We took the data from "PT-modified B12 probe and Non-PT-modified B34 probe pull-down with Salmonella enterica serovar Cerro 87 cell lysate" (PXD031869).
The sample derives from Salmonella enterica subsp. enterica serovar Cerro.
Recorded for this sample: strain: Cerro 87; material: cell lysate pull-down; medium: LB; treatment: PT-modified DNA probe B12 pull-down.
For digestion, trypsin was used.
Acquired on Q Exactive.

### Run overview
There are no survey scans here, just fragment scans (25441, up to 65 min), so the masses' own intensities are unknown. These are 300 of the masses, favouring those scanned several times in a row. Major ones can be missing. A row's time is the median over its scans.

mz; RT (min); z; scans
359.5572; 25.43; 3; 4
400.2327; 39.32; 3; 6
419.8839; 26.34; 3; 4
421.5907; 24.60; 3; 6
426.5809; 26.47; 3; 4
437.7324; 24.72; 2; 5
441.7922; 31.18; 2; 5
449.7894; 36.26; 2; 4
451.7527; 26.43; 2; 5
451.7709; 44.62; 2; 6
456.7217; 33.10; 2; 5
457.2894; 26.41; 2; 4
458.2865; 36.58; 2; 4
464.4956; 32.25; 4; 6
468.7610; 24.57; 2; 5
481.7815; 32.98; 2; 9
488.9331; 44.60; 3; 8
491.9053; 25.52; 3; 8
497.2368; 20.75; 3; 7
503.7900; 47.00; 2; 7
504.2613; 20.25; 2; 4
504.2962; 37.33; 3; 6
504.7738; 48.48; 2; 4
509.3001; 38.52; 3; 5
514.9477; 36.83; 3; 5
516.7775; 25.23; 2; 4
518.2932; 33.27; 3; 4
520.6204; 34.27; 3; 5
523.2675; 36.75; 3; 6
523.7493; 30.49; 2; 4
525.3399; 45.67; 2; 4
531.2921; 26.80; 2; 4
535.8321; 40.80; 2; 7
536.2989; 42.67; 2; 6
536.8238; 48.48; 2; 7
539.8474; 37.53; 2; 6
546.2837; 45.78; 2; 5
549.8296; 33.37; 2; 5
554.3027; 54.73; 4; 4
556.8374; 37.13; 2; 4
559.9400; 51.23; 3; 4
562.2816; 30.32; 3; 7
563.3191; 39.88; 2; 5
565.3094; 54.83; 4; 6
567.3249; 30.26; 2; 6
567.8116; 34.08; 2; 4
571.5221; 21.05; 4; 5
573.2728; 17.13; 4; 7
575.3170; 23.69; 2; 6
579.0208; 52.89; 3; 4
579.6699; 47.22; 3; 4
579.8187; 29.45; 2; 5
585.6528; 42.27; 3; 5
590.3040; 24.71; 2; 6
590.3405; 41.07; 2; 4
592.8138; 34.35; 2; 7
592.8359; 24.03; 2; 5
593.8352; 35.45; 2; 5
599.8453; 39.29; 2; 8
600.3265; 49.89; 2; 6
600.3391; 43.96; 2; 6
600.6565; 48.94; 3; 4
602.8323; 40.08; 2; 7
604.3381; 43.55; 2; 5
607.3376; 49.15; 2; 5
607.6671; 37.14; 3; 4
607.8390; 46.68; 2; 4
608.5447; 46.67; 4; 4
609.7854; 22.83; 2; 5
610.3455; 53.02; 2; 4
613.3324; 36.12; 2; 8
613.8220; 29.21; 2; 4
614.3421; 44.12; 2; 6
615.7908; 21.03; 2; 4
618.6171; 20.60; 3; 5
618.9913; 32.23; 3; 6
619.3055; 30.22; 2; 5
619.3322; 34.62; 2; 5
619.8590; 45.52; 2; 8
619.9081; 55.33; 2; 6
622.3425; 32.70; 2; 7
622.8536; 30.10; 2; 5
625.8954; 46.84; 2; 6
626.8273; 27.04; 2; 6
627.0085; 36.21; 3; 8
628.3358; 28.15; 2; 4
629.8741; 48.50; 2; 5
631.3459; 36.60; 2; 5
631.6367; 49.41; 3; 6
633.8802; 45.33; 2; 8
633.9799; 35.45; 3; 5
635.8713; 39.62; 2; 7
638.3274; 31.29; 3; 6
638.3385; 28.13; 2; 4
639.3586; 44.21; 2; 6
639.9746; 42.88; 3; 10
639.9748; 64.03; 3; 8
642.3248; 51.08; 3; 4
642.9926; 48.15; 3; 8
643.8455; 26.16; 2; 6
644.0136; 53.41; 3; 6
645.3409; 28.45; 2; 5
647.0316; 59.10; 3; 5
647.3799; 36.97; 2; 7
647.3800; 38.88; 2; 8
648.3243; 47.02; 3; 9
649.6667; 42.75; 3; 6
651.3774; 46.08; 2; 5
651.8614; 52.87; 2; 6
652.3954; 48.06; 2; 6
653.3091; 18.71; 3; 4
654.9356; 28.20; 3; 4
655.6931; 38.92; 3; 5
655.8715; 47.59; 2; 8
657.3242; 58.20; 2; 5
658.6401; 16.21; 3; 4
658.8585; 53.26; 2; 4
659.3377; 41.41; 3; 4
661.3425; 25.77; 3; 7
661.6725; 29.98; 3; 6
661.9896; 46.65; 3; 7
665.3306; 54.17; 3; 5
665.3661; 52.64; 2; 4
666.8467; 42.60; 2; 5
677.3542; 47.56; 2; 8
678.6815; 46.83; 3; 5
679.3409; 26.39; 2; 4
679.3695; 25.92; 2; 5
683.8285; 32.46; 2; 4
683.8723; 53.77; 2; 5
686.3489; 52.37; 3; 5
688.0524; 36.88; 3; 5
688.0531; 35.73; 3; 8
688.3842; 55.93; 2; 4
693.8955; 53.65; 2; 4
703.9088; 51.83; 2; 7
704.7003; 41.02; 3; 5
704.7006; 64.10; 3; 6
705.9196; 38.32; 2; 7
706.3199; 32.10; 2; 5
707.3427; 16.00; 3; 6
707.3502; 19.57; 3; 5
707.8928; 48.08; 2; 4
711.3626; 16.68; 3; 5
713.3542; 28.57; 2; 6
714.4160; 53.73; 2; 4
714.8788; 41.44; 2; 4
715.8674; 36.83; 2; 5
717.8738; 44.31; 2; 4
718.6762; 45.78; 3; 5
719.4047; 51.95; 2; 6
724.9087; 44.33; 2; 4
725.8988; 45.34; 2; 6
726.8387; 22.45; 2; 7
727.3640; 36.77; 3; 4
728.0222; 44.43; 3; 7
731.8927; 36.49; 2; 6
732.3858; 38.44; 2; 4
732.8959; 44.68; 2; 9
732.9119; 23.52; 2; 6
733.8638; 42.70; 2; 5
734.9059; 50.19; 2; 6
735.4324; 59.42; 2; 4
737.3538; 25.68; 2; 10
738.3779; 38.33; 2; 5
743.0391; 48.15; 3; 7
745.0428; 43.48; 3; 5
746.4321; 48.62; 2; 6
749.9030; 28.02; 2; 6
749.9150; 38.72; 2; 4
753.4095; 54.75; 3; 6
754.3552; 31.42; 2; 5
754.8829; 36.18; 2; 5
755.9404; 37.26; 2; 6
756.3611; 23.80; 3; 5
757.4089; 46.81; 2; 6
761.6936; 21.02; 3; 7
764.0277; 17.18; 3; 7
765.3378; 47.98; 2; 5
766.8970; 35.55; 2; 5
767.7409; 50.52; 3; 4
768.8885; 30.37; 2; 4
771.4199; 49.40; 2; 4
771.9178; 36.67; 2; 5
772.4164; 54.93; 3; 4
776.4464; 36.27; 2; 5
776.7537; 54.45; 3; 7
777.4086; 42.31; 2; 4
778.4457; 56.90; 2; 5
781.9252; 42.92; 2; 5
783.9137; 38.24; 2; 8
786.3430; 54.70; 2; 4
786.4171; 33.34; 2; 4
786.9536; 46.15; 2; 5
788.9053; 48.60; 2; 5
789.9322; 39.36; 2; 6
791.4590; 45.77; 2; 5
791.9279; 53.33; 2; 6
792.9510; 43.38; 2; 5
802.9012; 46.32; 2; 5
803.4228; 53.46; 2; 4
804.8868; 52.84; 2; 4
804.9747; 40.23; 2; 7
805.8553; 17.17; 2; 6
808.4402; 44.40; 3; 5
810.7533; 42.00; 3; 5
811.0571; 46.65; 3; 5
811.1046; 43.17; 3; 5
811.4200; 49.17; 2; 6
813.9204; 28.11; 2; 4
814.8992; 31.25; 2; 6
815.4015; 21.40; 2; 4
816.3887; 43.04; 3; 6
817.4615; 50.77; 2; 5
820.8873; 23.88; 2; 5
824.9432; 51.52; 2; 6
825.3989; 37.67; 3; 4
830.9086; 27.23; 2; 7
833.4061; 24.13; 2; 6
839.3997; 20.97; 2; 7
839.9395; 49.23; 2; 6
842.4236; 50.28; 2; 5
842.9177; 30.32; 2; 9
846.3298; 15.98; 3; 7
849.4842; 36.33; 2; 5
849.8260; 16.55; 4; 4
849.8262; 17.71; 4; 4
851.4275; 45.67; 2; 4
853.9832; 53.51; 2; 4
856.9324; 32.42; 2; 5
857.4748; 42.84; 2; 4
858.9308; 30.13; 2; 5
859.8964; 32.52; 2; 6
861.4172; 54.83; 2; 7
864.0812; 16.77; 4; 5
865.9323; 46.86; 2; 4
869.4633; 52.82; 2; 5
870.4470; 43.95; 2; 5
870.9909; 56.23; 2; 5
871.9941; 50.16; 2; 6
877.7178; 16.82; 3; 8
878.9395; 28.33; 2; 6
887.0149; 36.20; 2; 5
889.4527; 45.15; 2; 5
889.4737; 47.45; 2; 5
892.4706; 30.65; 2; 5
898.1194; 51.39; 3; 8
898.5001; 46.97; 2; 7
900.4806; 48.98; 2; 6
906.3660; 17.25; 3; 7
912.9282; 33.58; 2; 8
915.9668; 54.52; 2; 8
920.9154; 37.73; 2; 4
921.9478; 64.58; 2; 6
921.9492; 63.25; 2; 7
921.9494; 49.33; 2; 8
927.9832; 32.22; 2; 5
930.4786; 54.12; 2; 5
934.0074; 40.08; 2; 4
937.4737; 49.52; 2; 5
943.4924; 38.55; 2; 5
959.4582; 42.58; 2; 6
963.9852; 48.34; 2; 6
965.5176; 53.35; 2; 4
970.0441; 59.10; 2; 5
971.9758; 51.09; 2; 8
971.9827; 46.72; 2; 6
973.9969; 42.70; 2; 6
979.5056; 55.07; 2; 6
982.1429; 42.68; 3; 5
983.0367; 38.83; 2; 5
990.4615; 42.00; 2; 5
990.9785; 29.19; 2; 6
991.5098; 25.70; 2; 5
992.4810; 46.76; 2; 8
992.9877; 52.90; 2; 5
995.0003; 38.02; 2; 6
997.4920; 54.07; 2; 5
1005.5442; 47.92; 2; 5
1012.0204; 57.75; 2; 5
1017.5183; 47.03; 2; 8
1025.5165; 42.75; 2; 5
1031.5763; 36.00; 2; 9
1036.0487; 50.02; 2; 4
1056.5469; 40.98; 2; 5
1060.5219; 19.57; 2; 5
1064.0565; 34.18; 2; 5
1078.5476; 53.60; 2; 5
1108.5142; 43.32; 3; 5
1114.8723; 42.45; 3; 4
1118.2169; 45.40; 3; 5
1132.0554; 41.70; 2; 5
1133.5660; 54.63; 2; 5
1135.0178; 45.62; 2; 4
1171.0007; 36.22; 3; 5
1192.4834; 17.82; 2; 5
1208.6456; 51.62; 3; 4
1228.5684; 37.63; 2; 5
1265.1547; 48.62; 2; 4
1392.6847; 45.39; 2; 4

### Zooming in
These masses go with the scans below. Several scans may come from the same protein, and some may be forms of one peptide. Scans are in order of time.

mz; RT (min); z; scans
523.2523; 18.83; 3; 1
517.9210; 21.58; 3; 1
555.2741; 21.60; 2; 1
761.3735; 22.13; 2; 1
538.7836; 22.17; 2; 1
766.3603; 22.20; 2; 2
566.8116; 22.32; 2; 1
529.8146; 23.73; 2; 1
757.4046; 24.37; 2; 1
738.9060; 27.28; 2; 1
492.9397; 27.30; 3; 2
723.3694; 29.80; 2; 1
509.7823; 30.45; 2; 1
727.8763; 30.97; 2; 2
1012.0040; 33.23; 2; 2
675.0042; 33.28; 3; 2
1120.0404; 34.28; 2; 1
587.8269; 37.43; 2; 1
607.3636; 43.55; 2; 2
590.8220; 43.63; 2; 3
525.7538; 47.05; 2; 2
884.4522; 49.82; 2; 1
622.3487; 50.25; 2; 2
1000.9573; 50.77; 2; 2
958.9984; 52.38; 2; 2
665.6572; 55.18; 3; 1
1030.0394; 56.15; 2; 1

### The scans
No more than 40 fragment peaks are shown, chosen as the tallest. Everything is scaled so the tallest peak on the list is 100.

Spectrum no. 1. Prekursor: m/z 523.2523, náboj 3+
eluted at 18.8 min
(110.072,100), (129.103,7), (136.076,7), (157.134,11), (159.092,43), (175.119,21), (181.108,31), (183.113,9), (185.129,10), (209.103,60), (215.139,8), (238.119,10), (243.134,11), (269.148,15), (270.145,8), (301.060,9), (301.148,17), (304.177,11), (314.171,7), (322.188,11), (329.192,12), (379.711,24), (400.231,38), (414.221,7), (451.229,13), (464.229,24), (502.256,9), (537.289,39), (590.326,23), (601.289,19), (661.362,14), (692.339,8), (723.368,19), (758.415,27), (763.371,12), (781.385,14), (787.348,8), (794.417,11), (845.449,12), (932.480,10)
Peak assignments: 175.119 (y1), 464.229 (y4), 601.289 (y5), 301.148 (y5^2), 209.103 (b2), 322.188 (b3), 451.229 (b4), 781.385 (b8), 329.192 (y3-CH4SO), 400.231 (y4-CH4SO), 537.289 (y5-CH4SO), 269.148 (y5-CH4SO^2), 723.368 (y6-CH4SO), 304.177 (b3-H2O), 692.339 (b7-H2O), 763.371 (b8-H2O), 181.108 (a2), 157.134 (internal AI-CO), 185.129 (internal AI), 215.139 (internal IE-CO), 243.134 (internal IE), 314.171 (internal AIE), 110.072 (Imm-H), 159.092 (Imm-W)
Call: HAIEASTAWHAAM[Oxidation]R - very strong, 99%
Protein: Transcriptional regulator LldR (lldR, A0A2T9Q9C2)
Probable co-eluting peptide: LSSPATLNSR (2+, m/z 523.29): 590.326 (y5), 661.362 (y6), 758.415 (y7), 845.449 (y8), 932.480 (y9)

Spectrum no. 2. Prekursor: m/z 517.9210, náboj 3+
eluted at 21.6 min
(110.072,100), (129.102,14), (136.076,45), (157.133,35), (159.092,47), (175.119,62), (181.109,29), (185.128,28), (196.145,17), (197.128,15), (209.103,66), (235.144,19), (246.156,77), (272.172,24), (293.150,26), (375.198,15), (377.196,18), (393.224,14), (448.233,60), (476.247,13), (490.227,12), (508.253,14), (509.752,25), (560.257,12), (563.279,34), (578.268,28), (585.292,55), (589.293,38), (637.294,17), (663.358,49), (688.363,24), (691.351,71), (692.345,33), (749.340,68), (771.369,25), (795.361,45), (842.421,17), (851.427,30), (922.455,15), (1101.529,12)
Against scan 1, the neutral mass is about 15.99 Da lighter. Shared peaks include that scan's b2 and y1. Moved by the same mass, divided by the ion's charge: scan 1's y4 to 448.233, y5 to 585.292, y5^2 to 293.150.
Peak assignments: 175.119 (y1), 377.196 (y3), 448.233 (y4), 585.292 (y5), 293.150 (y5^2), 771.369 (y6), 1101.529 (y10), 209.103 (b2), 181.109 (a2), 157.133 (internal AI-CO), 185.128 (internal AI), 110.072 (Imm-H), 159.092 (Imm-W)
Call: HAIEASTAWHAAMR - very strong, 99%
Protein: Transcriptional regulator LldR (lldR, A0A2T9Q9C2)

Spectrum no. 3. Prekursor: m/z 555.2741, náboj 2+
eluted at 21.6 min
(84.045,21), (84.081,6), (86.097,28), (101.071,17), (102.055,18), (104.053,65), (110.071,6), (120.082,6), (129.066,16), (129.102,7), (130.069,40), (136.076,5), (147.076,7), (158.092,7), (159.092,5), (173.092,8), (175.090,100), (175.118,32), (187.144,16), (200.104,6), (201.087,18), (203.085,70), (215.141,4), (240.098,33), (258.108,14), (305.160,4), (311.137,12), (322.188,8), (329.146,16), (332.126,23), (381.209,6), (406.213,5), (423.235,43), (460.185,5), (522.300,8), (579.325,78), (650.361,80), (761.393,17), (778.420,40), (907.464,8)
Peak assignments: 175.118 (y1), 322.188 (y2), 423.235 (y3), 522.300 (y4), 579.325 (y5), 650.361 (y6), 778.420 (y7), 907.464 (y8), 203.085 (b2), 332.126 (b3), 460.185 (b4), 158.092 (y1-NH3), 305.160 (y2-NH3), 406.213 (y3-NH3), 761.393 (y7-NH3), 175.090 (a2), 129.066 (internal AG), 173.092 (internal AE-CO), 200.104 (internal QA), 201.087 (internal AE), 240.098 (internal EQ-H2O), 258.108 (internal EQ), 311.137 (internal AEQ-H2O), 329.146 (internal AEQ), 84.045 (Imm-E-H2O), 101.071 (Imm-Q), 102.055 (Imm-E), 104.053 (Imm-M), 120.082 (Imm-F)
Call: MAEQAGVTFR - very strong, 99%
Protein: D-amino acid dehydrogenase (dadA, Q8Z687)

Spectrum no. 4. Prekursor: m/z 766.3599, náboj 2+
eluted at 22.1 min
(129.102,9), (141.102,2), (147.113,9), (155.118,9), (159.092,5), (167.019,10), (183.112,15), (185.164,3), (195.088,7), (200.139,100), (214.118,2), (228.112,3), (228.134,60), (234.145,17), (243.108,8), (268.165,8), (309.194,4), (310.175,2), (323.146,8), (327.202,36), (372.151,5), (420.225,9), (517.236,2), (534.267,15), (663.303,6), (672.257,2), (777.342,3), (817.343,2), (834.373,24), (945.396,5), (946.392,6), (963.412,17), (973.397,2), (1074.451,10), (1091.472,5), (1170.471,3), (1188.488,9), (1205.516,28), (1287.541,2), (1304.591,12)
Peak assignments: 147.113 (y1), 234.145 (y2), 420.225 (y3), 534.267 (y4), 663.303 (y5), 834.373 (y7), 963.412 (y8), 1091.472 (y9), 1205.516 (y10), 1304.591 (y11), 228.134 (b2), 327.202 (b3), 129.102 (y1-H2O), 517.236 (y4-NH3), 817.343 (y7-NH3), 945.396 (y8-H2O), 946.392 (y8-NH3), 1074.451 (y9-NH3), 1188.488 (y10-NH3), 309.194 (b3-H2O), 310.175 (b3-NH3), 200.139 (a2), 214.118 (internal VN), 243.108 (internal NQ), 372.151 (internal NQE), 159.092 (Imm-W)
Call: NLVNQEGNENWSK - very strong, 99%
Protein: Fumarate reductase flavoprotein subunit (frdA, A0A2T9QDA4)

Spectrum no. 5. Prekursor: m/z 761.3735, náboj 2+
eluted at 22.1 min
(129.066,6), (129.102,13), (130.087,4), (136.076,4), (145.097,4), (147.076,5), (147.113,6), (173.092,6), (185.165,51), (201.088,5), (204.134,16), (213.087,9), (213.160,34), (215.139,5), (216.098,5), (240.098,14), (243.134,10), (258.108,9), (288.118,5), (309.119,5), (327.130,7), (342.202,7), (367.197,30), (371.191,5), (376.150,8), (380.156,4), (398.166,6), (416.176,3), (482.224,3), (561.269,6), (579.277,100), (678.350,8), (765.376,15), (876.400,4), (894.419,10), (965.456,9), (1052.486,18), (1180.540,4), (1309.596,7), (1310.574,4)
Peak assignments: 147.113 (y1), 204.134 (y2), 367.197 (y3), 482.224 (y4), 579.277 (y5), 678.350 (y6), 765.376 (y7), 894.419 (y8), 965.456 (y9), 1052.486 (y10), 1180.540 (y11), 1309.596 (y12), 213.160 (b2), 342.202 (b3), 129.102 (y1-H2O), 130.087 (y1-NH3), 561.269 (y5-H2O), 185.165 (a2), 173.092 (internal AE-CO), 201.088 (internal AE), 213.087 (internal PD), 215.139 (internal LE-CO), 216.098 (internal QS), 240.098 (internal EQ-H2O), 243.134 (internal LE), 258.108 (internal EQ), 288.118 (internal SAE), 371.191 (internal LEQ), 376.150 (internal PDY), 416.176 (internal EQSA), 136.076 (Imm-Y)
Call: VLEQSAESVPDYGK - very strong, 99%
Protein: PhoH-like protein (A6E75_05310, A0A2T9QAF0)

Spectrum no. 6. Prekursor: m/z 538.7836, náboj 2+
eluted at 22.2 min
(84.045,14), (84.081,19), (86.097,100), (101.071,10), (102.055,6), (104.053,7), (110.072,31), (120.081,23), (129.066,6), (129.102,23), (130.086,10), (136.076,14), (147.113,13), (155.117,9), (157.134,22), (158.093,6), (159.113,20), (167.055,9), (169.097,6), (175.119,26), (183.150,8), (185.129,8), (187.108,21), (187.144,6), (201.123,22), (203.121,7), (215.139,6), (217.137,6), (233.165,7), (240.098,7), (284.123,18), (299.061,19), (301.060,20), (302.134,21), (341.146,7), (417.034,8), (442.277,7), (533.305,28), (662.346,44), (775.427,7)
Peak assignments: 175.119 (y1), 533.305 (y5), 662.346 (y6), 775.427 (y7), 187.108 (b2), 302.134 (b3), 158.093 (y1-NH3), 169.097 (b2-H2O), 284.123 (b3-H2O), 159.113 (a2), 157.134 (internal LA-CO), 185.129 (internal LA), 201.123 (internal SL), 84.045 (Imm-E-H2O), 86.097 (Imm-L/I), 102.055 (Imm-E)
Call: VSDIESSLAR - very strong, 99%
Protein: Lysine-N-methylase (fliB, Q56106)

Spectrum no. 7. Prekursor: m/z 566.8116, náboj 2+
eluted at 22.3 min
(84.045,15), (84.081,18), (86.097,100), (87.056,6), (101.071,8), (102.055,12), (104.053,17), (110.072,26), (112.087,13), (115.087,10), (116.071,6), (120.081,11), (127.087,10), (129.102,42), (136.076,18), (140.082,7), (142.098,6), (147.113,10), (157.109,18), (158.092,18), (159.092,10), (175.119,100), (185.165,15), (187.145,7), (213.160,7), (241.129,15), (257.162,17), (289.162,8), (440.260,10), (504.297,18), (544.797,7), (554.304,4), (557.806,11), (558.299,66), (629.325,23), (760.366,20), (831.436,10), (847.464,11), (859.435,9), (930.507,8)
Peak assignments: 175.119 (y1), 504.297 (y4), 847.464 (y7), 629.325 (b5), 760.366 (b6), 859.435 (b7), 157.109 (y1-H2O), 158.092 (y1-NH3), 257.162 (y2-NH3), 831.436 (a7), 557.806 (precursor-H2O^2), 558.299 (precursor-NH3^2), 84.045 (Imm-E-H2O), 86.097 (Imm-L/I), 102.055 (Imm-E), 104.053 (Imm-M), 112.087 (Imm-R-NH3)
Call: RETLEMVVR - very strong, 99%
Protein: D-amino acid dehydrogenase (dadA, Q8Z687)

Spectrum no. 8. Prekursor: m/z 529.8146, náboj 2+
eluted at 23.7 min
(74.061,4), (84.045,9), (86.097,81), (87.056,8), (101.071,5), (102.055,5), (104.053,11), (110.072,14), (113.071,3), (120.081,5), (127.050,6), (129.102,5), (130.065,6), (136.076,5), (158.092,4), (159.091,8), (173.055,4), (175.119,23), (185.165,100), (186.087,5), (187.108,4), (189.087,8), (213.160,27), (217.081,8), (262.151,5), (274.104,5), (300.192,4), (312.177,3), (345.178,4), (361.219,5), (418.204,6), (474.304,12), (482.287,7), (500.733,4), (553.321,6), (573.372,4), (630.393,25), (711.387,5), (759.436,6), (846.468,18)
Peak assignments: 175.119 (y1), 262.151 (y2), 361.219 (y3), 474.304 (y4), 573.372 (y5), 630.393 (y6), 759.436 (y7), 846.468 (y8), 213.160 (b2), 300.192 (b3), 158.092 (y1-NH3), 185.165 (a2), 187.108 (internal VS), 189.087 (internal SE-CO), 217.081 (internal SE), 274.104 (internal SEG), 84.045 (Imm-E-H2O), 86.097 (Imm-L/I), 102.055 (Imm-E)
Call: LVSEGVLVSR - very strong, 99%
Protein: Transcriptional regulator LldR (lldR, A0A2T9Q9C2)

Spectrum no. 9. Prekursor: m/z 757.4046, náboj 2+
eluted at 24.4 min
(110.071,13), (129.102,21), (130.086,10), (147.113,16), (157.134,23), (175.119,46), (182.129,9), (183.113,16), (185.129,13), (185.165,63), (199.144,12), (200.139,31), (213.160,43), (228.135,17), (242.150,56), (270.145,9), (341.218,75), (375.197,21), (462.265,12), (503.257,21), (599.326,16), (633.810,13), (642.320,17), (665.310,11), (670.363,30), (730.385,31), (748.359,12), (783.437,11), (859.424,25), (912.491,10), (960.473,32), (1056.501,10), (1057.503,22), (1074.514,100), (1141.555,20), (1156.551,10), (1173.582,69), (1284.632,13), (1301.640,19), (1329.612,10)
Peak assignments: 175.119 (y1), 375.197 (y3), 503.257 (y4), 730.385 (y6), 859.424 (y7), 960.473 (y8), 1074.514 (y9), 1173.582 (y10), 1301.640 (y11), 213.160 (b2), 341.218 (b3), 1056.501 (y9-H2O), 1156.551 (y10-NH3), 642.320 (y11-H2O^2), 185.165 (a2), 200.139 (internal QV-CO), 228.135 (internal QV), 242.150 (internal LQ)
Call: VLQVNTENLQAER - very strong, 99%
Protein: Serine--tRNA ligase (serS, P67563)

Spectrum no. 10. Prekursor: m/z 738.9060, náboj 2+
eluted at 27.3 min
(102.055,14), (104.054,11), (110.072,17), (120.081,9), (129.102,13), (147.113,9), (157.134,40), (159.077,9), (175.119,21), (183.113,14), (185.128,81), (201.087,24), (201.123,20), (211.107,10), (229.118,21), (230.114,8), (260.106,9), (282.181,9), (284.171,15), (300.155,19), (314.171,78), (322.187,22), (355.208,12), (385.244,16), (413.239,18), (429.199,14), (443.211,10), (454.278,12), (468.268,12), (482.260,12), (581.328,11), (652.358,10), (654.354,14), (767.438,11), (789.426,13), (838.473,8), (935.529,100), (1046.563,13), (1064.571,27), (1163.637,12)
Peak assignments: 147.113 (y1), 284.171 (y2), 355.208 (y3), 454.278 (y4), 654.354 (y6), 767.438 (y7), 838.473 (y8), 935.529 (y9), 468.268 (y9^2), 1064.571 (y10), 1163.637 (y11), 185.128 (b2), 314.171 (b3), 413.239 (b4), 129.102 (y1-H2O), 1046.563 (y10-H2O), 157.134 (a2), 385.244 (a4), 201.087 (internal AE), 201.123 (internal EV-CO), 211.107 (internal EV-H2O), 229.118 (internal EV), 282.181 (internal PAL), 300.155 (internal AEV), 429.199 (internal AEVE), 482.260 (internal PALAE), 581.328 (internal PALAEV), 102.055 (Imm-E), 110.072 (Imm-H)
Call: LAEVEPALAEVAHK - very strong, 99%
Protein: D-amino acid dehydrogenase (dadA, Q8Z687)

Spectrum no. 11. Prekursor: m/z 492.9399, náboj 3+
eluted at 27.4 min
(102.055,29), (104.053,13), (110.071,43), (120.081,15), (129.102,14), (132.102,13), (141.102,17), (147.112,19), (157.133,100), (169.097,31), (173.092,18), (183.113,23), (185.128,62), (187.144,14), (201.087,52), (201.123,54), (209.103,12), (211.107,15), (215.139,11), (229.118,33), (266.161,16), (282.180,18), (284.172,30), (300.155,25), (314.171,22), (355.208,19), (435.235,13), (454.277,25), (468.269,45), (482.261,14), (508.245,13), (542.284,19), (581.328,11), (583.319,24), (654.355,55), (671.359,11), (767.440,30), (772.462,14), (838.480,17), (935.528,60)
Same neutral mass as scan 10, in a different charge state and at about the same time. The peaks in common include scan 10's y2, y3, y4, y6, y7, y8, y9 and y9^2.
Peak assignments: 147.112 (y1), 284.172 (y2), 355.208 (y3), 454.277 (y4), 583.319 (y5), 654.355 (y6), 767.440 (y7), 838.480 (y8), 935.528 (y9), 468.269 (y9^2), 185.128 (b2), 314.171 (b3), 542.284 (b5), 129.102 (y1-H2O), 266.161 (y2-H2O), 157.133 (a2), 141.102 (internal PA-CO), 169.097 (internal PA), 173.092 (internal AE-CO), 201.087 (internal AE), 201.123 (internal EV-CO), 209.103 (internal AH), 211.107 (internal EV-H2O), 229.118 (internal EV), 282.180 (internal PAL), 300.155 (internal AEV), 482.261 (internal PALAE), 581.328 (internal PALAEV), 102.055 (Imm-E), 110.071 (Imm-H)
Call: LAEVEPALAEVAHK - very strong, 99%
Protein: D-amino acid dehydrogenase (dadA, Q8Z687)

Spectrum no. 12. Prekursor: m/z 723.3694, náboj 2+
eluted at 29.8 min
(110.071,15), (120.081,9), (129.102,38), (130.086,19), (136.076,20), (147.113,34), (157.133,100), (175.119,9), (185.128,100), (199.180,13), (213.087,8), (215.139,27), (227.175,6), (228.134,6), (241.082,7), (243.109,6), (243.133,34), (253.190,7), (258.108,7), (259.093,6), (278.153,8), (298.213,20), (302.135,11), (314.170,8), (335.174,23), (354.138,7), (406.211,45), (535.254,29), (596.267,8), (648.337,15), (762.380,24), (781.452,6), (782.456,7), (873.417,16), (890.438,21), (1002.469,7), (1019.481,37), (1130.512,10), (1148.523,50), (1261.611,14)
Peak assignments: 147.113 (y1), 278.153 (y2), 335.174 (y3), 406.211 (y4), 535.254 (y5), 648.337 (y6), 762.380 (y7), 890.438 (y8), 1019.481 (y9), 1148.523 (y10), 1261.611 (y11), 185.128 (b2), 298.213 (b3), 129.102 (y1-H2O), 130.086 (y1-NH3), 873.417 (y8-NH3), 1130.512 (y10-H2O), 157.133 (a2), 199.180 (internal LI-CO), 215.139 (internal IE-CO), 227.175 (internal LI), 228.134 (internal NL), 241.082 (internal EE-H2O), 243.109 (internal QN), 243.133 (internal IE), 258.108 (internal EQ), 259.093 (internal EE), 314.170 (internal LEA)
Call: ALIEEQNLEAGMK - very strong, 99%
Protein: Transcriptional regulator LldR (lldR, A0A2T9Q9C2)

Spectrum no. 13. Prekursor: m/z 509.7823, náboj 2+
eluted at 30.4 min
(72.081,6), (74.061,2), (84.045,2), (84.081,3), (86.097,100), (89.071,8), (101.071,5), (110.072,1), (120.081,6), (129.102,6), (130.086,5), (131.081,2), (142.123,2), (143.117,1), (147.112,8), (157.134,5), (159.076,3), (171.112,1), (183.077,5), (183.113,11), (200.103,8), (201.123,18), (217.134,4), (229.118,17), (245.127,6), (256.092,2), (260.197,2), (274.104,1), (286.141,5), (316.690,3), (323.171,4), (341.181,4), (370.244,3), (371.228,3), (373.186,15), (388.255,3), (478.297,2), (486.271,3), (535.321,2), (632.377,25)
Peak assignments: 147.112 (y1), 260.197 (y2), 388.255 (y3), 535.321 (y4), 632.377 (y5), 316.690 (y5^2), 229.118 (b2), 286.141 (b3), 129.102 (y1-H2O), 130.086 (y1-NH3), 370.244 (y3-H2O), 371.228 (y3-NH3), 201.123 (a2), 131.081 (internal GT-CO), 159.076 (internal GT), 217.134 (internal PF-CO), 245.127 (internal PF), 256.092 (internal DGT-H2O), 274.104 (internal DGT), 373.186 (internal PFQ), 486.271 (internal PFQL), 74.061 (Imm-T), 84.045 (Imm-Q-NH3), 84.081 (Imm-K-NH3), 86.097 (Imm-L/I), 101.071 (Imm-Q), 120.081 (Imm-F)
Call: LDGTPFQLK - very strong, 99%
Protein: D-amino acid dehydrogenase (dadA, Q8Z687)

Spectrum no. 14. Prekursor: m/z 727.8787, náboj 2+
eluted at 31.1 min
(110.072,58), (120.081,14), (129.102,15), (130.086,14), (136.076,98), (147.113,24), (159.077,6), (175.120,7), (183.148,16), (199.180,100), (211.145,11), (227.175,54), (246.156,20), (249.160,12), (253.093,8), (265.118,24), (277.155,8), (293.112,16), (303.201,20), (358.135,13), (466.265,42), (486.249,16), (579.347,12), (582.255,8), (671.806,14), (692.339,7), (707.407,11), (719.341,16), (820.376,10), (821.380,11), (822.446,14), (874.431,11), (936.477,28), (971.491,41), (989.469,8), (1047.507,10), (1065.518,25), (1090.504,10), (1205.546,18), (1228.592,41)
Peak assignments: 147.113 (y1), 303.201 (y3), 466.265 (y4), 579.347 (y5), 707.407 (y6), 936.477 (y8), 1065.518 (y9), 1228.592 (y10), 227.175 (b2), 129.102 (y1-H2O), 130.086 (y1-NH3), 1047.507 (y9-H2O), 971.491 (b8-H2O), 199.180 (a2), 249.160 (internal LY-CO), 265.118 (internal YE-CO), 277.155 (internal LY), 293.112 (internal YE), 358.135 (internal NDQ), 136.076 (Imm-Y)
Call: LLYENDQIYGVK - very strong, 99%
Protein: D-amino acid dehydrogenase (dadA, Q8Z687)

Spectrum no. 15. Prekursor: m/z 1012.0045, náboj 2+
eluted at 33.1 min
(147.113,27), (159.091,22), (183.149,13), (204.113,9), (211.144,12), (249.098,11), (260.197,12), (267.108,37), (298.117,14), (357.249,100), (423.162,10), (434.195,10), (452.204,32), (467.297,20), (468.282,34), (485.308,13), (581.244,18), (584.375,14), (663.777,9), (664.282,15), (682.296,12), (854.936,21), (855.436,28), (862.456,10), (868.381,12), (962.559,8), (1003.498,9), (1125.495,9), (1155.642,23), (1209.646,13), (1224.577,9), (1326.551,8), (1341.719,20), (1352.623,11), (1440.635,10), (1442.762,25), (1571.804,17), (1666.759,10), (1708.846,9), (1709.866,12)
Peak assignments: 147.113 (y1), 260.197 (y2), 357.249 (y3), 485.308 (y4), 584.375 (y5), 1155.642 (y10), 1341.719 (y11), 1442.762 (y12), 1571.804 (y13), 854.936 (y14^2), 452.204 (b3), 581.244 (b4), 682.296 (b5), 868.381 (b6), 1326.551 (b10), 663.777 (b10^2), 1666.759 (b13), 467.297 (y4-H2O), 468.282 (y4-NH3), 298.117 (b2-NH3), 434.195 (b3-H2O), 664.282 (b5-H2O), 1003.498 (precursor-NH3^2), 183.149 (internal PL-CO), 211.144 (internal PL), 249.098 (internal HE-H2O), 267.108 (internal HE), 159.091 (Imm-W), 855.436 (y14^2 M+1)
Call: WQHETWSEQNIVQPLK - very strong, 99%
Protein: Transcriptional regulator LldR (lldR, A0A2T9Q9C2)

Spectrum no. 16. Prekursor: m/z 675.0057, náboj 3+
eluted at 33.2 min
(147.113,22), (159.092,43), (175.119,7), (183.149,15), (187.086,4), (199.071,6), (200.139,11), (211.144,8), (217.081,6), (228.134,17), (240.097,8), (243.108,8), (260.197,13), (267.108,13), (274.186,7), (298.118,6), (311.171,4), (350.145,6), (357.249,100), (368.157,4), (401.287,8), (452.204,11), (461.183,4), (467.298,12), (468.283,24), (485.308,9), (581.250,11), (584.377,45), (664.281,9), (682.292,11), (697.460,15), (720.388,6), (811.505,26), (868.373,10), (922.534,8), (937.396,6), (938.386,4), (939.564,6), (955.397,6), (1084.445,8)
Same neutral mass as scan 15, in a different charge state and at about the same time. Recurring here: scan 15's b4, b5, b6, y1, y2, y3, y4 and y5.
Peak assignments: 147.113 (y1), 260.197 (y2), 357.249 (y3), 485.308 (y4), 584.377 (y5), 697.460 (y6), 811.505 (y7), 939.564 (y8), 452.204 (b3), 581.250 (b4), 682.292 (b5), 868.373 (b6), 955.397 (b7), 1084.445 (b8), 467.298 (y4-H2O), 468.283 (y4-NH3), 922.534 (y8-NH3), 298.118 (b2-NH3), 664.281 (b5-H2O), 937.396 (b7-H2O), 938.386 (b7-NH3), 183.149 (internal PL-CO), 199.071 (internal SE-H2O), 200.139 (internal NI-CO), 211.144 (internal PL), 217.081 (internal SE), 228.134 (internal NI), 243.108 (internal QN), 267.108 (internal HE), 350.145 (internal HET-H2O), 368.157 (internal HET), 159.092 (Imm-W)
Call: WQHETWSEQNIVQPLK - very strong, 99%
Protein: Transcriptional regulator LldR (lldR, A0A2T9Q9C2)

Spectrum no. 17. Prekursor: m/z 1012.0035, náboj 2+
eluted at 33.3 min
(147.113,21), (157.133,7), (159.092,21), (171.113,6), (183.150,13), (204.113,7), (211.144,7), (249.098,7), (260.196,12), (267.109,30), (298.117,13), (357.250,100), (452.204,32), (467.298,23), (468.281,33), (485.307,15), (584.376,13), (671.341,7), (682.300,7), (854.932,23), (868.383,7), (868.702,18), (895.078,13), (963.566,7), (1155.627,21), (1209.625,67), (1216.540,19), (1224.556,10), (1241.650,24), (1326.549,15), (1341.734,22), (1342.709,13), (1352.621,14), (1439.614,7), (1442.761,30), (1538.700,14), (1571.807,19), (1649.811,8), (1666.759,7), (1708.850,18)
Same precursor as scan 15 and at about the same time. Recurring here: scan 15's y2, y3, y4, y5, y10, y12, y13 and y14^2.
Peak assignments: 147.113 (y1), 260.196 (y2), 357.250 (y3), 485.307 (y4), 584.376 (y5), 1155.627 (y10), 1442.761 (y12), 1571.807 (y13), 1708.850 (y14), 854.932 (y14^2), 452.204 (b3), 682.300 (b5), 1326.549 (b10), 1538.700 (b12), 1666.759 (b13), 467.298 (y4-H2O), 468.281 (y4-NH3), 298.117 (b2-NH3), 183.150 (internal PL-CO), 211.144 (internal PL), 249.098 (internal HE-H2O), 267.109 (internal HE), 159.092 (Imm-W)
Call: WQHETWSEQNIVQPLK - very strong, 99%
Protein: Transcriptional regulator LldR (lldR, A0A2T9Q9C2)

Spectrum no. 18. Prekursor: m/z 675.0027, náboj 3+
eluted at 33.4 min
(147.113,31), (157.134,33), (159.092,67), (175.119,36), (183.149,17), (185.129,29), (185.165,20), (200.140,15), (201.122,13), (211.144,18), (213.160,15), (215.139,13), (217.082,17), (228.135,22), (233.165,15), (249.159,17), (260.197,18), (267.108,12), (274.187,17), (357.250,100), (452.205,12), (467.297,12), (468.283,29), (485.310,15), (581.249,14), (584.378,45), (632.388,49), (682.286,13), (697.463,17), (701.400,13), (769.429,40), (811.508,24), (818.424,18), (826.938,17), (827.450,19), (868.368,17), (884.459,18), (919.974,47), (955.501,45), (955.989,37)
Same neutral mass as scan 17, in a different charge state and at about the same time. The peaks in common include scan 17's b3, y1, y2, y3, y4 and y5.
Peak assignments: 147.113 (y1), 260.197 (y2), 357.250 (y3), 485.310 (y4), 584.378 (y5), 697.463 (y6), 811.508 (y7), 452.205 (b3), 581.249 (b4), 868.368 (b6), 467.297 (y4-H2O), 468.283 (y4-NH3), 159.092 (Imm-W)
Call: WQHETWSEQNIVQPLK - very strong, 99%
Protein: Transcriptional regulator LldR (lldR, A0A2T9Q9C2)

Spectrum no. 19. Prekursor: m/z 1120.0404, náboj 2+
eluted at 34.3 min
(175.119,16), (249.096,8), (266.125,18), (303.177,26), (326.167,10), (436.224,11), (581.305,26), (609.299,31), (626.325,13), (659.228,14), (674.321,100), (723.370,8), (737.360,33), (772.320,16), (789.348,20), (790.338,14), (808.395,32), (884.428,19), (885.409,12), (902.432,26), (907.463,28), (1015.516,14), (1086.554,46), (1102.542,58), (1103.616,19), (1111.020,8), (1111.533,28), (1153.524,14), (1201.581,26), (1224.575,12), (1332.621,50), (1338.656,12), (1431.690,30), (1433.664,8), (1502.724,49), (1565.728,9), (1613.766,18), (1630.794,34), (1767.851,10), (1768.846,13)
Peak assignments: 175.119 (y1), 303.177 (y3), 674.321 (y7), 789.348 (y8), 902.432 (y9), 1015.516 (y10), 1086.554 (y11), 1201.581 (y12), 1332.621 (y13), 1431.690 (y14), 1502.724 (y15), 1630.794 (y16), 1767.851 (y17), 884.428 (y17^2), 609.299 (b5), 737.360 (b6), 808.395 (b7), 907.463 (b8), 1153.524 (b10), 1224.575 (b11), 772.320 (y8-NH3), 885.409 (y9-NH3), 1613.766 (y16-NH3), 326.167 (b3-H2O), 581.305 (a5), 1111.533 (precursor-NH3^2), 266.125 (internal QH), 1768.846 (y17 M+1)
Call: LTEQHQAVMDAILDGNAEGAR - very strong, 99%
Protein: Transcriptional regulator LldR (lldR, A0A2T9Q9C2)

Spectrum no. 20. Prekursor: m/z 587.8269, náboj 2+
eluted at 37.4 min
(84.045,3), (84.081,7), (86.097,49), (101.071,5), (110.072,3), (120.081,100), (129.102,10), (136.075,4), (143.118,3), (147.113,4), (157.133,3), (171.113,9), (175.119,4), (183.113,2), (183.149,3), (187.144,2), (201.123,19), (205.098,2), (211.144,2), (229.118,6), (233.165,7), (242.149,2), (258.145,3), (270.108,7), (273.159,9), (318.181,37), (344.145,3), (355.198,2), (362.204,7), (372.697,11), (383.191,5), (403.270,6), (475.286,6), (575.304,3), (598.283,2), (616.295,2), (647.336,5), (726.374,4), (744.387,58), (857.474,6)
Peak assignments: 147.113 (y1), 362.204 (y3), 475.286 (y4), 647.336 (y6), 744.387 (y7), 372.697 (y7^2), 857.474 (y8), 171.113 (b2), 318.181 (b3), 129.102 (y1-H2O), 258.145 (y2-NH3), 726.374 (y7-H2O), 143.118 (a2), 183.113 (internal LS-H2O), 183.149 (internal LP-CO), 201.123 (internal LS), 205.098 (internal GF), 211.144 (internal LP), 229.118 (internal DL), 270.108 (internal PGD), 383.191 (internal LPGD), 598.283 (internal PGDLSQ), 84.045 (Imm-Q-NH3), 84.081 (Imm-K-NH3), 86.097 (Imm-L/I), 101.071 (Imm-Q), 120.081 (Imm-F)
Call: LGFLPGDLSQK - very strong, 99%
Protein: PhoH-like protein (A6E75_05310, A0A2T9QAF0)

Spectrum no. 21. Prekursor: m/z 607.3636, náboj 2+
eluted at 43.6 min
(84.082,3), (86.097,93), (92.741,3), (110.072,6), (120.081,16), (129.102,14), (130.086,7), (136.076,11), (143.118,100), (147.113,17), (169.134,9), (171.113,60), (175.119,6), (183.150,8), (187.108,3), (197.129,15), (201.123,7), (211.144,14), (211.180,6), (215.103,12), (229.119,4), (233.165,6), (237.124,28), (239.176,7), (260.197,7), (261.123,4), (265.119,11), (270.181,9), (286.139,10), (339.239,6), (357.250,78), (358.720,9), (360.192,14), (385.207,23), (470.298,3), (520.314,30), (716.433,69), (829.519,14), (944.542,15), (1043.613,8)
Peak assignments: 147.113 (y1), 260.197 (y2), 357.250 (y3), 520.314 (y4), 716.433 (y6), 358.720 (y6^2), 829.519 (y7), 944.542 (y8), 1043.613 (y9), 171.113 (b2), 270.181 (b3), 385.207 (b4), 129.102 (y1-H2O), 130.086 (y1-NH3), 339.239 (y3-H2O), 143.118 (a2), 169.134 (internal PV-CO), 183.150 (internal IP-CO), 187.108 (internal VD-CO), 197.129 (internal PV), 201.123 (internal DI-CO), 211.144 (internal IP), 215.103 (internal VD), 229.119 (internal DI), 261.123 (internal YP), 360.192 (internal PVY), 84.082 (Imm-K-NH3), 86.097 (Imm-L/I), 136.076 (Imm-Y)
Call: GIVDIPVYPLK - very strong, 99%
Protein: D-amino acid dehydrogenase (dadA, Q8Z687)

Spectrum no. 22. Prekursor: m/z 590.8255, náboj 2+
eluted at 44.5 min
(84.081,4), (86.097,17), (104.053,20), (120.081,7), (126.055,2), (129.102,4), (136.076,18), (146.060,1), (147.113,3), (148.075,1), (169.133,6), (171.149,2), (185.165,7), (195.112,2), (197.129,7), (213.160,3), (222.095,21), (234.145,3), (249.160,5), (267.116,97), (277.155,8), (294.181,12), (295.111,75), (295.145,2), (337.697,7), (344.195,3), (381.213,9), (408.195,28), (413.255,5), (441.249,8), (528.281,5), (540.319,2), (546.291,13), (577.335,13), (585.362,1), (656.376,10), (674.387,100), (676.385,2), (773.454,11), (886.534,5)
Peak assignments: 147.113 (y1), 234.145 (y2), 381.213 (y3), 577.335 (y5), 674.387 (y6), 337.697 (y6^2), 773.454 (y7), 886.534 (y8), 295.111 (b2), 408.195 (b3), 129.102 (y1-H2O), 656.376 (y6-H2O), 267.116 (a2), 169.133 (internal VP-CO), 185.165 (internal LV-CO), 195.112 (internal PP), 197.129 (internal VP), 213.160 (internal LV), 249.160 (internal YL-CO), 277.155 (internal YL), 294.181 (internal VPP), 344.195 (internal PVF), 441.249 (internal PPVF), 528.281 (internal PPVFS), 84.081 (Imm-K-NH3), 86.097 (Imm-L/I), 104.053 (Imm-M), 120.081 (Imm-F), 136.076 (Imm-Y)
Call: MYLVPPVFSK - very strong, 99%
Protein: Transcriptional regulator LldR (lldR, A0A2T9Q9C2)

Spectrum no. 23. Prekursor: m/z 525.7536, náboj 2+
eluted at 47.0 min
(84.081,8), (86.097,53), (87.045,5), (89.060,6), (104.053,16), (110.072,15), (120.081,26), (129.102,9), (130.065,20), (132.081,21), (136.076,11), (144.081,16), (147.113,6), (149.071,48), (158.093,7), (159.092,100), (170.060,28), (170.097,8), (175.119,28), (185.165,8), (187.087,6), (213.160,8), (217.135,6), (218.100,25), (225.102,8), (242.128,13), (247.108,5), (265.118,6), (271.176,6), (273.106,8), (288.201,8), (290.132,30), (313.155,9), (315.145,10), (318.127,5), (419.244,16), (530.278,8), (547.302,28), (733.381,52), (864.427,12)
Peak assignments: 175.119 (y1), 288.201 (y2), 419.244 (y3), 547.302 (y4), 733.381 (y5), 864.427 (y6), 318.127 (b2), 158.093 (y1-NH3), 271.176 (y2-NH3), 530.278 (y4-NH3), 290.132 (a2), 315.145 (internal WQ), 86.097 (Imm-L/I), 104.053 (Imm-M), 159.092 (Imm-W)
Call: WMWQMLR - very strong, 99%
Protein: D-amino acid dehydrogenase (dadA, Q8Z687)

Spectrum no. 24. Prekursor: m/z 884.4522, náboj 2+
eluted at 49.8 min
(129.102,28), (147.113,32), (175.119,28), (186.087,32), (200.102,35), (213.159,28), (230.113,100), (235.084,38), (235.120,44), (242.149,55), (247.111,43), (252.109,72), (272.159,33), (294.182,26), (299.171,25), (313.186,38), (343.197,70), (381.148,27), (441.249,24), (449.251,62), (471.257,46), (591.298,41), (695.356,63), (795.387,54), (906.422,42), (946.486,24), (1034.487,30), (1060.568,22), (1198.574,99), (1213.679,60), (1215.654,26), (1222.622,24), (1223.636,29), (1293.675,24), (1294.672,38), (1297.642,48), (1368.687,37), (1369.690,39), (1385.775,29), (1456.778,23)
Peak assignments: 147.113 (y1), 591.298 (y5), 795.387 (y7), 1198.574 (y10), 1297.642 (y11), 1368.687 (y12), 272.159 (b3), 471.257 (b5), 129.102 (y1-H2O), 906.422 (y8-NH3), 1034.487 (y9-NH3), 299.171 (internal QAV), 313.186 (internal AIQ), 1369.690 (y12 M+1)
Call: SAIQAVFQQGFSDIEK - strong, 90%
Protein: RecBCD enzyme subunit RecD (recD, A0A2T9QBP8)

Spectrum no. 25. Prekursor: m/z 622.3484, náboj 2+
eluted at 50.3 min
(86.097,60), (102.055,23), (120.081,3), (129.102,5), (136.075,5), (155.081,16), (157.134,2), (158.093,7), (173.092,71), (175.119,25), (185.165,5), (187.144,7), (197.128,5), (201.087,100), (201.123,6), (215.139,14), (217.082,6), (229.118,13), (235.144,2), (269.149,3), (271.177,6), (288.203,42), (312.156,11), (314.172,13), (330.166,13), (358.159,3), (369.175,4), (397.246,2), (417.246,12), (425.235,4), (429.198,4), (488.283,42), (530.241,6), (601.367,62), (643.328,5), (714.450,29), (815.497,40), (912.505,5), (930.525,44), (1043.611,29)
Peak assignments: 175.119 (y1), 288.203 (y2), 417.246 (y3), 488.283 (y4), 601.367 (y5), 714.450 (y6), 815.497 (y7), 930.525 (y8), 1043.611 (y9), 201.087 (b2), 314.172 (b3), 429.198 (b4), 530.241 (b5), 643.328 (b6), 158.093 (y1-NH3), 271.177 (y2-NH3), 173.092 (a2), 187.144 (internal TL-CO), 197.128 (internal TL-H2O), 201.123 (internal LD-CO), 215.139 (internal TL), 217.082 (internal DT), 229.118 (internal LD), 312.156 (internal LDT-H2O), 330.166 (internal LDT), 358.159 (internal ELD), 86.097 (Imm-L/I), 102.055 (Imm-E)
Call: AELDTLLAEIR - very strong, 99%
Protein: Serine--tRNA ligase (serS, P67563)

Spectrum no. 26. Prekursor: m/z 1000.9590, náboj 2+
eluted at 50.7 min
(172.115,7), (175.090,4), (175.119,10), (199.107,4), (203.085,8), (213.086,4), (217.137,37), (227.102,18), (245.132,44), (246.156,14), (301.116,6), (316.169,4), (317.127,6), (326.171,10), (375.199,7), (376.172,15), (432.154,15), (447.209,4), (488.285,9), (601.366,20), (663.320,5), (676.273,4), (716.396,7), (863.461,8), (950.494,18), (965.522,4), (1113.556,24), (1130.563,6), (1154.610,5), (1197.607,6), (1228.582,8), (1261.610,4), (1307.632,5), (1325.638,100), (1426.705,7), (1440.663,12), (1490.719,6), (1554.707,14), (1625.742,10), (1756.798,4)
Peak assignments: 175.119 (y1), 246.156 (y2), 375.199 (y3), 488.285 (y4), 601.366 (y5), 716.396 (y6), 863.461 (y7), 950.494 (y8), 1113.556 (y9), 1228.582 (y10), 1325.638 (y11), 663.320 (y11^2), 1440.663 (y12), 1554.707 (y13), 1625.742 (y14), 1756.798 (y15), 245.132 (b2), 376.172 (b3), 447.209 (b4), 676.273 (b6), 1307.632 (y11-H2O), 217.137 (a2), 175.090 (internal MA-CO), 203.085 (internal MA), 213.086 (internal DP), 301.116 (internal AND), 316.169 (internal LMA), 317.127 (internal MAN), 432.154 (internal MAND)
Call: MLMANDPDYSFDILEAR - very strong, 99%
Protein: Transcriptional regulator LldR (lldR, A0A2T9Q9C2)

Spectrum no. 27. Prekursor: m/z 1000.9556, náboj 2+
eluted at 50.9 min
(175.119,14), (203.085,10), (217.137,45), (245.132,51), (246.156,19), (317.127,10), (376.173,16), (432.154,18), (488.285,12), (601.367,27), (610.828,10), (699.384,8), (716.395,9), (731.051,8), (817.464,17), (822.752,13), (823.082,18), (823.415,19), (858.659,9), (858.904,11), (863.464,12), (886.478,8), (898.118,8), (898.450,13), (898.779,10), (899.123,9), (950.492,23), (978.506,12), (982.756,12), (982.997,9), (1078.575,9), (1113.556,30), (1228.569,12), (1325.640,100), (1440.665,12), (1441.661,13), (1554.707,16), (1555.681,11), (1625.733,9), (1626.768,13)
Same precursor as scan 26 and at about the same time. The peaks in common include that scan's y6, y7, y8, y9, y11, y12, y13 and y14.
Peak assignments: 175.119 (y1), 246.156 (y2), 488.285 (y4), 601.367 (y5), 716.395 (y6), 863.464 (y7), 950.492 (y8), 1113.556 (y9), 1325.640 (y11), 1440.665 (y12), 1554.707 (y13), 1625.733 (y14), 245.132 (b2), 376.173 (b3), 217.137 (a2), 203.085 (internal MA), 317.127 (internal MAN), 432.154 (internal MAND), 1441.661 (y12 M+1)
Call: MLMANDPDYSFDILEAR - very strong, 99%
Protein: Transcriptional regulator LldR (lldR, A0A2T9Q9C2)

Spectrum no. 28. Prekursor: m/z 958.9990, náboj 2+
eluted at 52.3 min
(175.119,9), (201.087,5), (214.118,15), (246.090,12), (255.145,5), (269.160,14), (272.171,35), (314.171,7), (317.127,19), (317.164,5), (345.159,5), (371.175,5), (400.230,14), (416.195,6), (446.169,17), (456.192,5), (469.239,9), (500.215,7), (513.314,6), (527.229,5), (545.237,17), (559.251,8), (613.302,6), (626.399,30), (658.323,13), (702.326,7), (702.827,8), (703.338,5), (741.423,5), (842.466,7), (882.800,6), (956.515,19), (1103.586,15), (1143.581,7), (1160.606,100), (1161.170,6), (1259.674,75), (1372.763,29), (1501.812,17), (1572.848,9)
Peak assignments: 175.119 (y1), 272.171 (y2), 400.230 (y3), 513.314 (y4), 626.399 (y5), 741.423 (y6), 842.466 (y7), 956.515 (y8), 1103.586 (y9), 1160.606 (y10), 1259.674 (y11), 1372.763 (y12), 1501.812 (y13), 1572.848 (y14), 214.118 (b3), 345.159 (b4), 416.195 (b5), 545.237 (b6), 658.323 (b7), 255.145 (y2-NH3), 1143.581 (y10-NH3), 527.229 (b6-H2O), 317.164 (a4), 201.087 (internal AE), 246.090 (internal GGM), 314.171 (internal AEI), 317.127 (internal GGMA)
Call: VGGMAEIVGFNTDLLQPR - very strong, 99%
Protein: D-amino acid dehydrogenase (dadA, Q8Z687)

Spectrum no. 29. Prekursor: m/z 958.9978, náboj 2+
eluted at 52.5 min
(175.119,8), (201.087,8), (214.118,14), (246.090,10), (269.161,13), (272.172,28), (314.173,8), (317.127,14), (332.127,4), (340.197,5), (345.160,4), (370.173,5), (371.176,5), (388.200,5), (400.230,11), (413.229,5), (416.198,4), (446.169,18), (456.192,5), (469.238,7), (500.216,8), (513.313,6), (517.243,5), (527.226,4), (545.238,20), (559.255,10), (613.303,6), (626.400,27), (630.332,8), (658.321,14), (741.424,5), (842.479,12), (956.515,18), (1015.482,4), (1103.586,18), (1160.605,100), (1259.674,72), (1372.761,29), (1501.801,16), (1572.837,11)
Same precursor as scan 28 and at about the same time. Recurring here: that scan's y7, y8, y9, y10, y11, y12, y13 and y14.
Peak assignments: 175.119 (y1), 272.172 (y2), 400.230 (y3), 513.313 (y4), 626.400 (y5), 741.424 (y6), 842.479 (y7), 956.515 (y8), 1103.586 (y9), 1160.605 (y10), 1259.674 (y11), 1372.761 (y12), 1501.801 (y13), 1572.837 (y14), 214.118 (b3), 345.160 (b4), 416.198 (b5), 545.238 (b6), 658.321 (b7), 527.226 (b6-H2O), 388.200 (a5), 517.243 (a6), 630.332 (a7), 201.087 (internal AE), 246.090 (internal GGM), 314.173 (internal AEI), 317.127 (internal GGMA), 332.127 (internal MAE)
Call: VGGMAEIVGFNTDLLQPR - very strong, 99%
Protein: D-amino acid dehydrogenase (dadA, Q8Z687)

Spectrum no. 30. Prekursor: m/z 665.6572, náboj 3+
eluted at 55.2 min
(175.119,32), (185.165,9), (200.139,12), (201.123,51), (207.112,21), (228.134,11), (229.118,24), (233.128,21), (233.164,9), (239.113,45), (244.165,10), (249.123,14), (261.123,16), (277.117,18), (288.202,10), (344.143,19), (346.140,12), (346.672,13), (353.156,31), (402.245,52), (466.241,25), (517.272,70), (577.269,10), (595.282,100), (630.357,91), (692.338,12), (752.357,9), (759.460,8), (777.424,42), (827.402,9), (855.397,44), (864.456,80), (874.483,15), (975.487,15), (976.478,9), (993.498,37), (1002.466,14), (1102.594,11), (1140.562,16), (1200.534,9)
Peak assignments: nothing assigned
Call: no reliable match

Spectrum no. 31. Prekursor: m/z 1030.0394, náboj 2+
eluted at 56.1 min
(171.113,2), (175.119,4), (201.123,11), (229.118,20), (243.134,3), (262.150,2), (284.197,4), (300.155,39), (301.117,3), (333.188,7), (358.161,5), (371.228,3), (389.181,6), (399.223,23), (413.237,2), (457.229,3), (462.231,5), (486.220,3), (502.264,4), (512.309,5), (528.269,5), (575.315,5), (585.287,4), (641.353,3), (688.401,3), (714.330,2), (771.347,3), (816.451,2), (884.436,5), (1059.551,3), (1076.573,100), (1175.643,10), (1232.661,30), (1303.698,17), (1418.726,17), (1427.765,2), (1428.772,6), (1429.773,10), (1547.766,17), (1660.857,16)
Peak assignments: 175.119 (y1), 262.150 (y2), 333.188 (y3), 462.231 (y4), 575.315 (y5), 688.401 (y6), 816.451 (y7), 1076.573 (y9), 1175.643 (y10), 1232.661 (y11), 1303.698 (y12), 1418.726 (y13), 1547.766 (y14), 1660.857 (y15), 229.118 (b2), 300.155 (b3), 399.223 (b4), 512.309 (b5), 641.353 (b6), 884.436 (b9), 1059.551 (y9-NH3), 201.123 (a2), 371.228 (a4), 171.113 (internal AV), 243.134 (internal LE), 284.197 (internal IAV), 358.161 (internal LED), 389.181 (internal PYQ), 413.237 (internal AVLE), 457.229 (internal VLED), 502.264 (internal PYQL)
Call: DIAVLEDAGVPYQLLEASR - very strong, 99%
Protein: D-amino acid dehydrogenase (dadA, Q8Z687)

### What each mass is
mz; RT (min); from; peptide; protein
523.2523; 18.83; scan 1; HAIEASTAWHAAM[Oxidation]R; lldR
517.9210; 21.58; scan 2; HAIEASTAWHAAMR; lldR
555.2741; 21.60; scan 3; MAEQAGVTFR; dadA
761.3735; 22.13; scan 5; VLEQSAESVPDYGK; PhoH-like protein (A0A2T9QAF0)
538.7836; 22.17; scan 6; VSDIESSLAR; fliB
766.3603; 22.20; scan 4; NLVNQEGNENWSK; frdA
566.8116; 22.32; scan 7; RETLEMVVR; dadA
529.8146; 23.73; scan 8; LVSEGVLVSR; lldR
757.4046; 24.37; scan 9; VLQVNTENLQAER; serS
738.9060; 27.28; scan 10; LAEVEPALAEVAHK; dadA
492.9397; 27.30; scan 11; LAEVEPALAEVAHK; dadA
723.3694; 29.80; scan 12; ALIEEQNLEAGMK; lldR
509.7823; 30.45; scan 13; LDGTPFQLK; dadA
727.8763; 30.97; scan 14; LLYENDQIYGVK; dadA
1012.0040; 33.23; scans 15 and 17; WQHETWSEQNIVQPLK; lldR
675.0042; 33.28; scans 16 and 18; WQHETWSEQNIVQPLK; lldR
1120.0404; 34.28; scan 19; LTEQHQAVMDAILDGNAEGAR; lldR
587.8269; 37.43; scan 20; LGFLPGDLSQK; PhoH-like protein (A0A2T9QAF0)
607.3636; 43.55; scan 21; GIVDIPVYPLK; dadA
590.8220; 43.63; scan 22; MYLVPPVFSK; lldR
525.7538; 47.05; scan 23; WMWQMLR; dadA
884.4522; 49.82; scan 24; SAIQAVFQQGFSDIEK; recD
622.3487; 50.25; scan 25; AELDTLLAEIR; serS
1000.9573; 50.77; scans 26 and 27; MLMANDPDYSFDILEAR; lldR
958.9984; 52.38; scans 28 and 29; VGGMAEIVGFNTDLLQPR; dadA
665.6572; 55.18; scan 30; unassigned; -
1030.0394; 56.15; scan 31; DIAVLEDAGVPYQLLEASR; dadA

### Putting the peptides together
- Scans 1, 2, 8, 12, 15, 16, 17, 18, 19, 22, 26 and 27: 7 peptides of Transcriptional regulator LldR (lldR, A0A2T9Q9C2). These scans cover residues 18-30, 55-64, 73-119 and 185-215 of its 258 residues.
- Scans 3, 7, 10, 11, 13, 14, 21, 23, 28, 29 and 31: 9 peptides of D-amino acid dehydrogenase (dadA, Q8Z687). These scans cover residues 79-94, 153-185, 210-219, 227-238, 263-273 and 310-336 of its 432 residues.
- Scans 5 and 20: 2 peptides of PhoH-like protein (A6E75_05310, A0A2T9QAF0). These scans cover residues 107-120 and 194-204 of its 361 residues.
- Scans 9 and 25: 2 peptides of Serine--tRNA ligase (serS, P67563). These scans cover residues 39-51 and 87-97 of its 430 residues.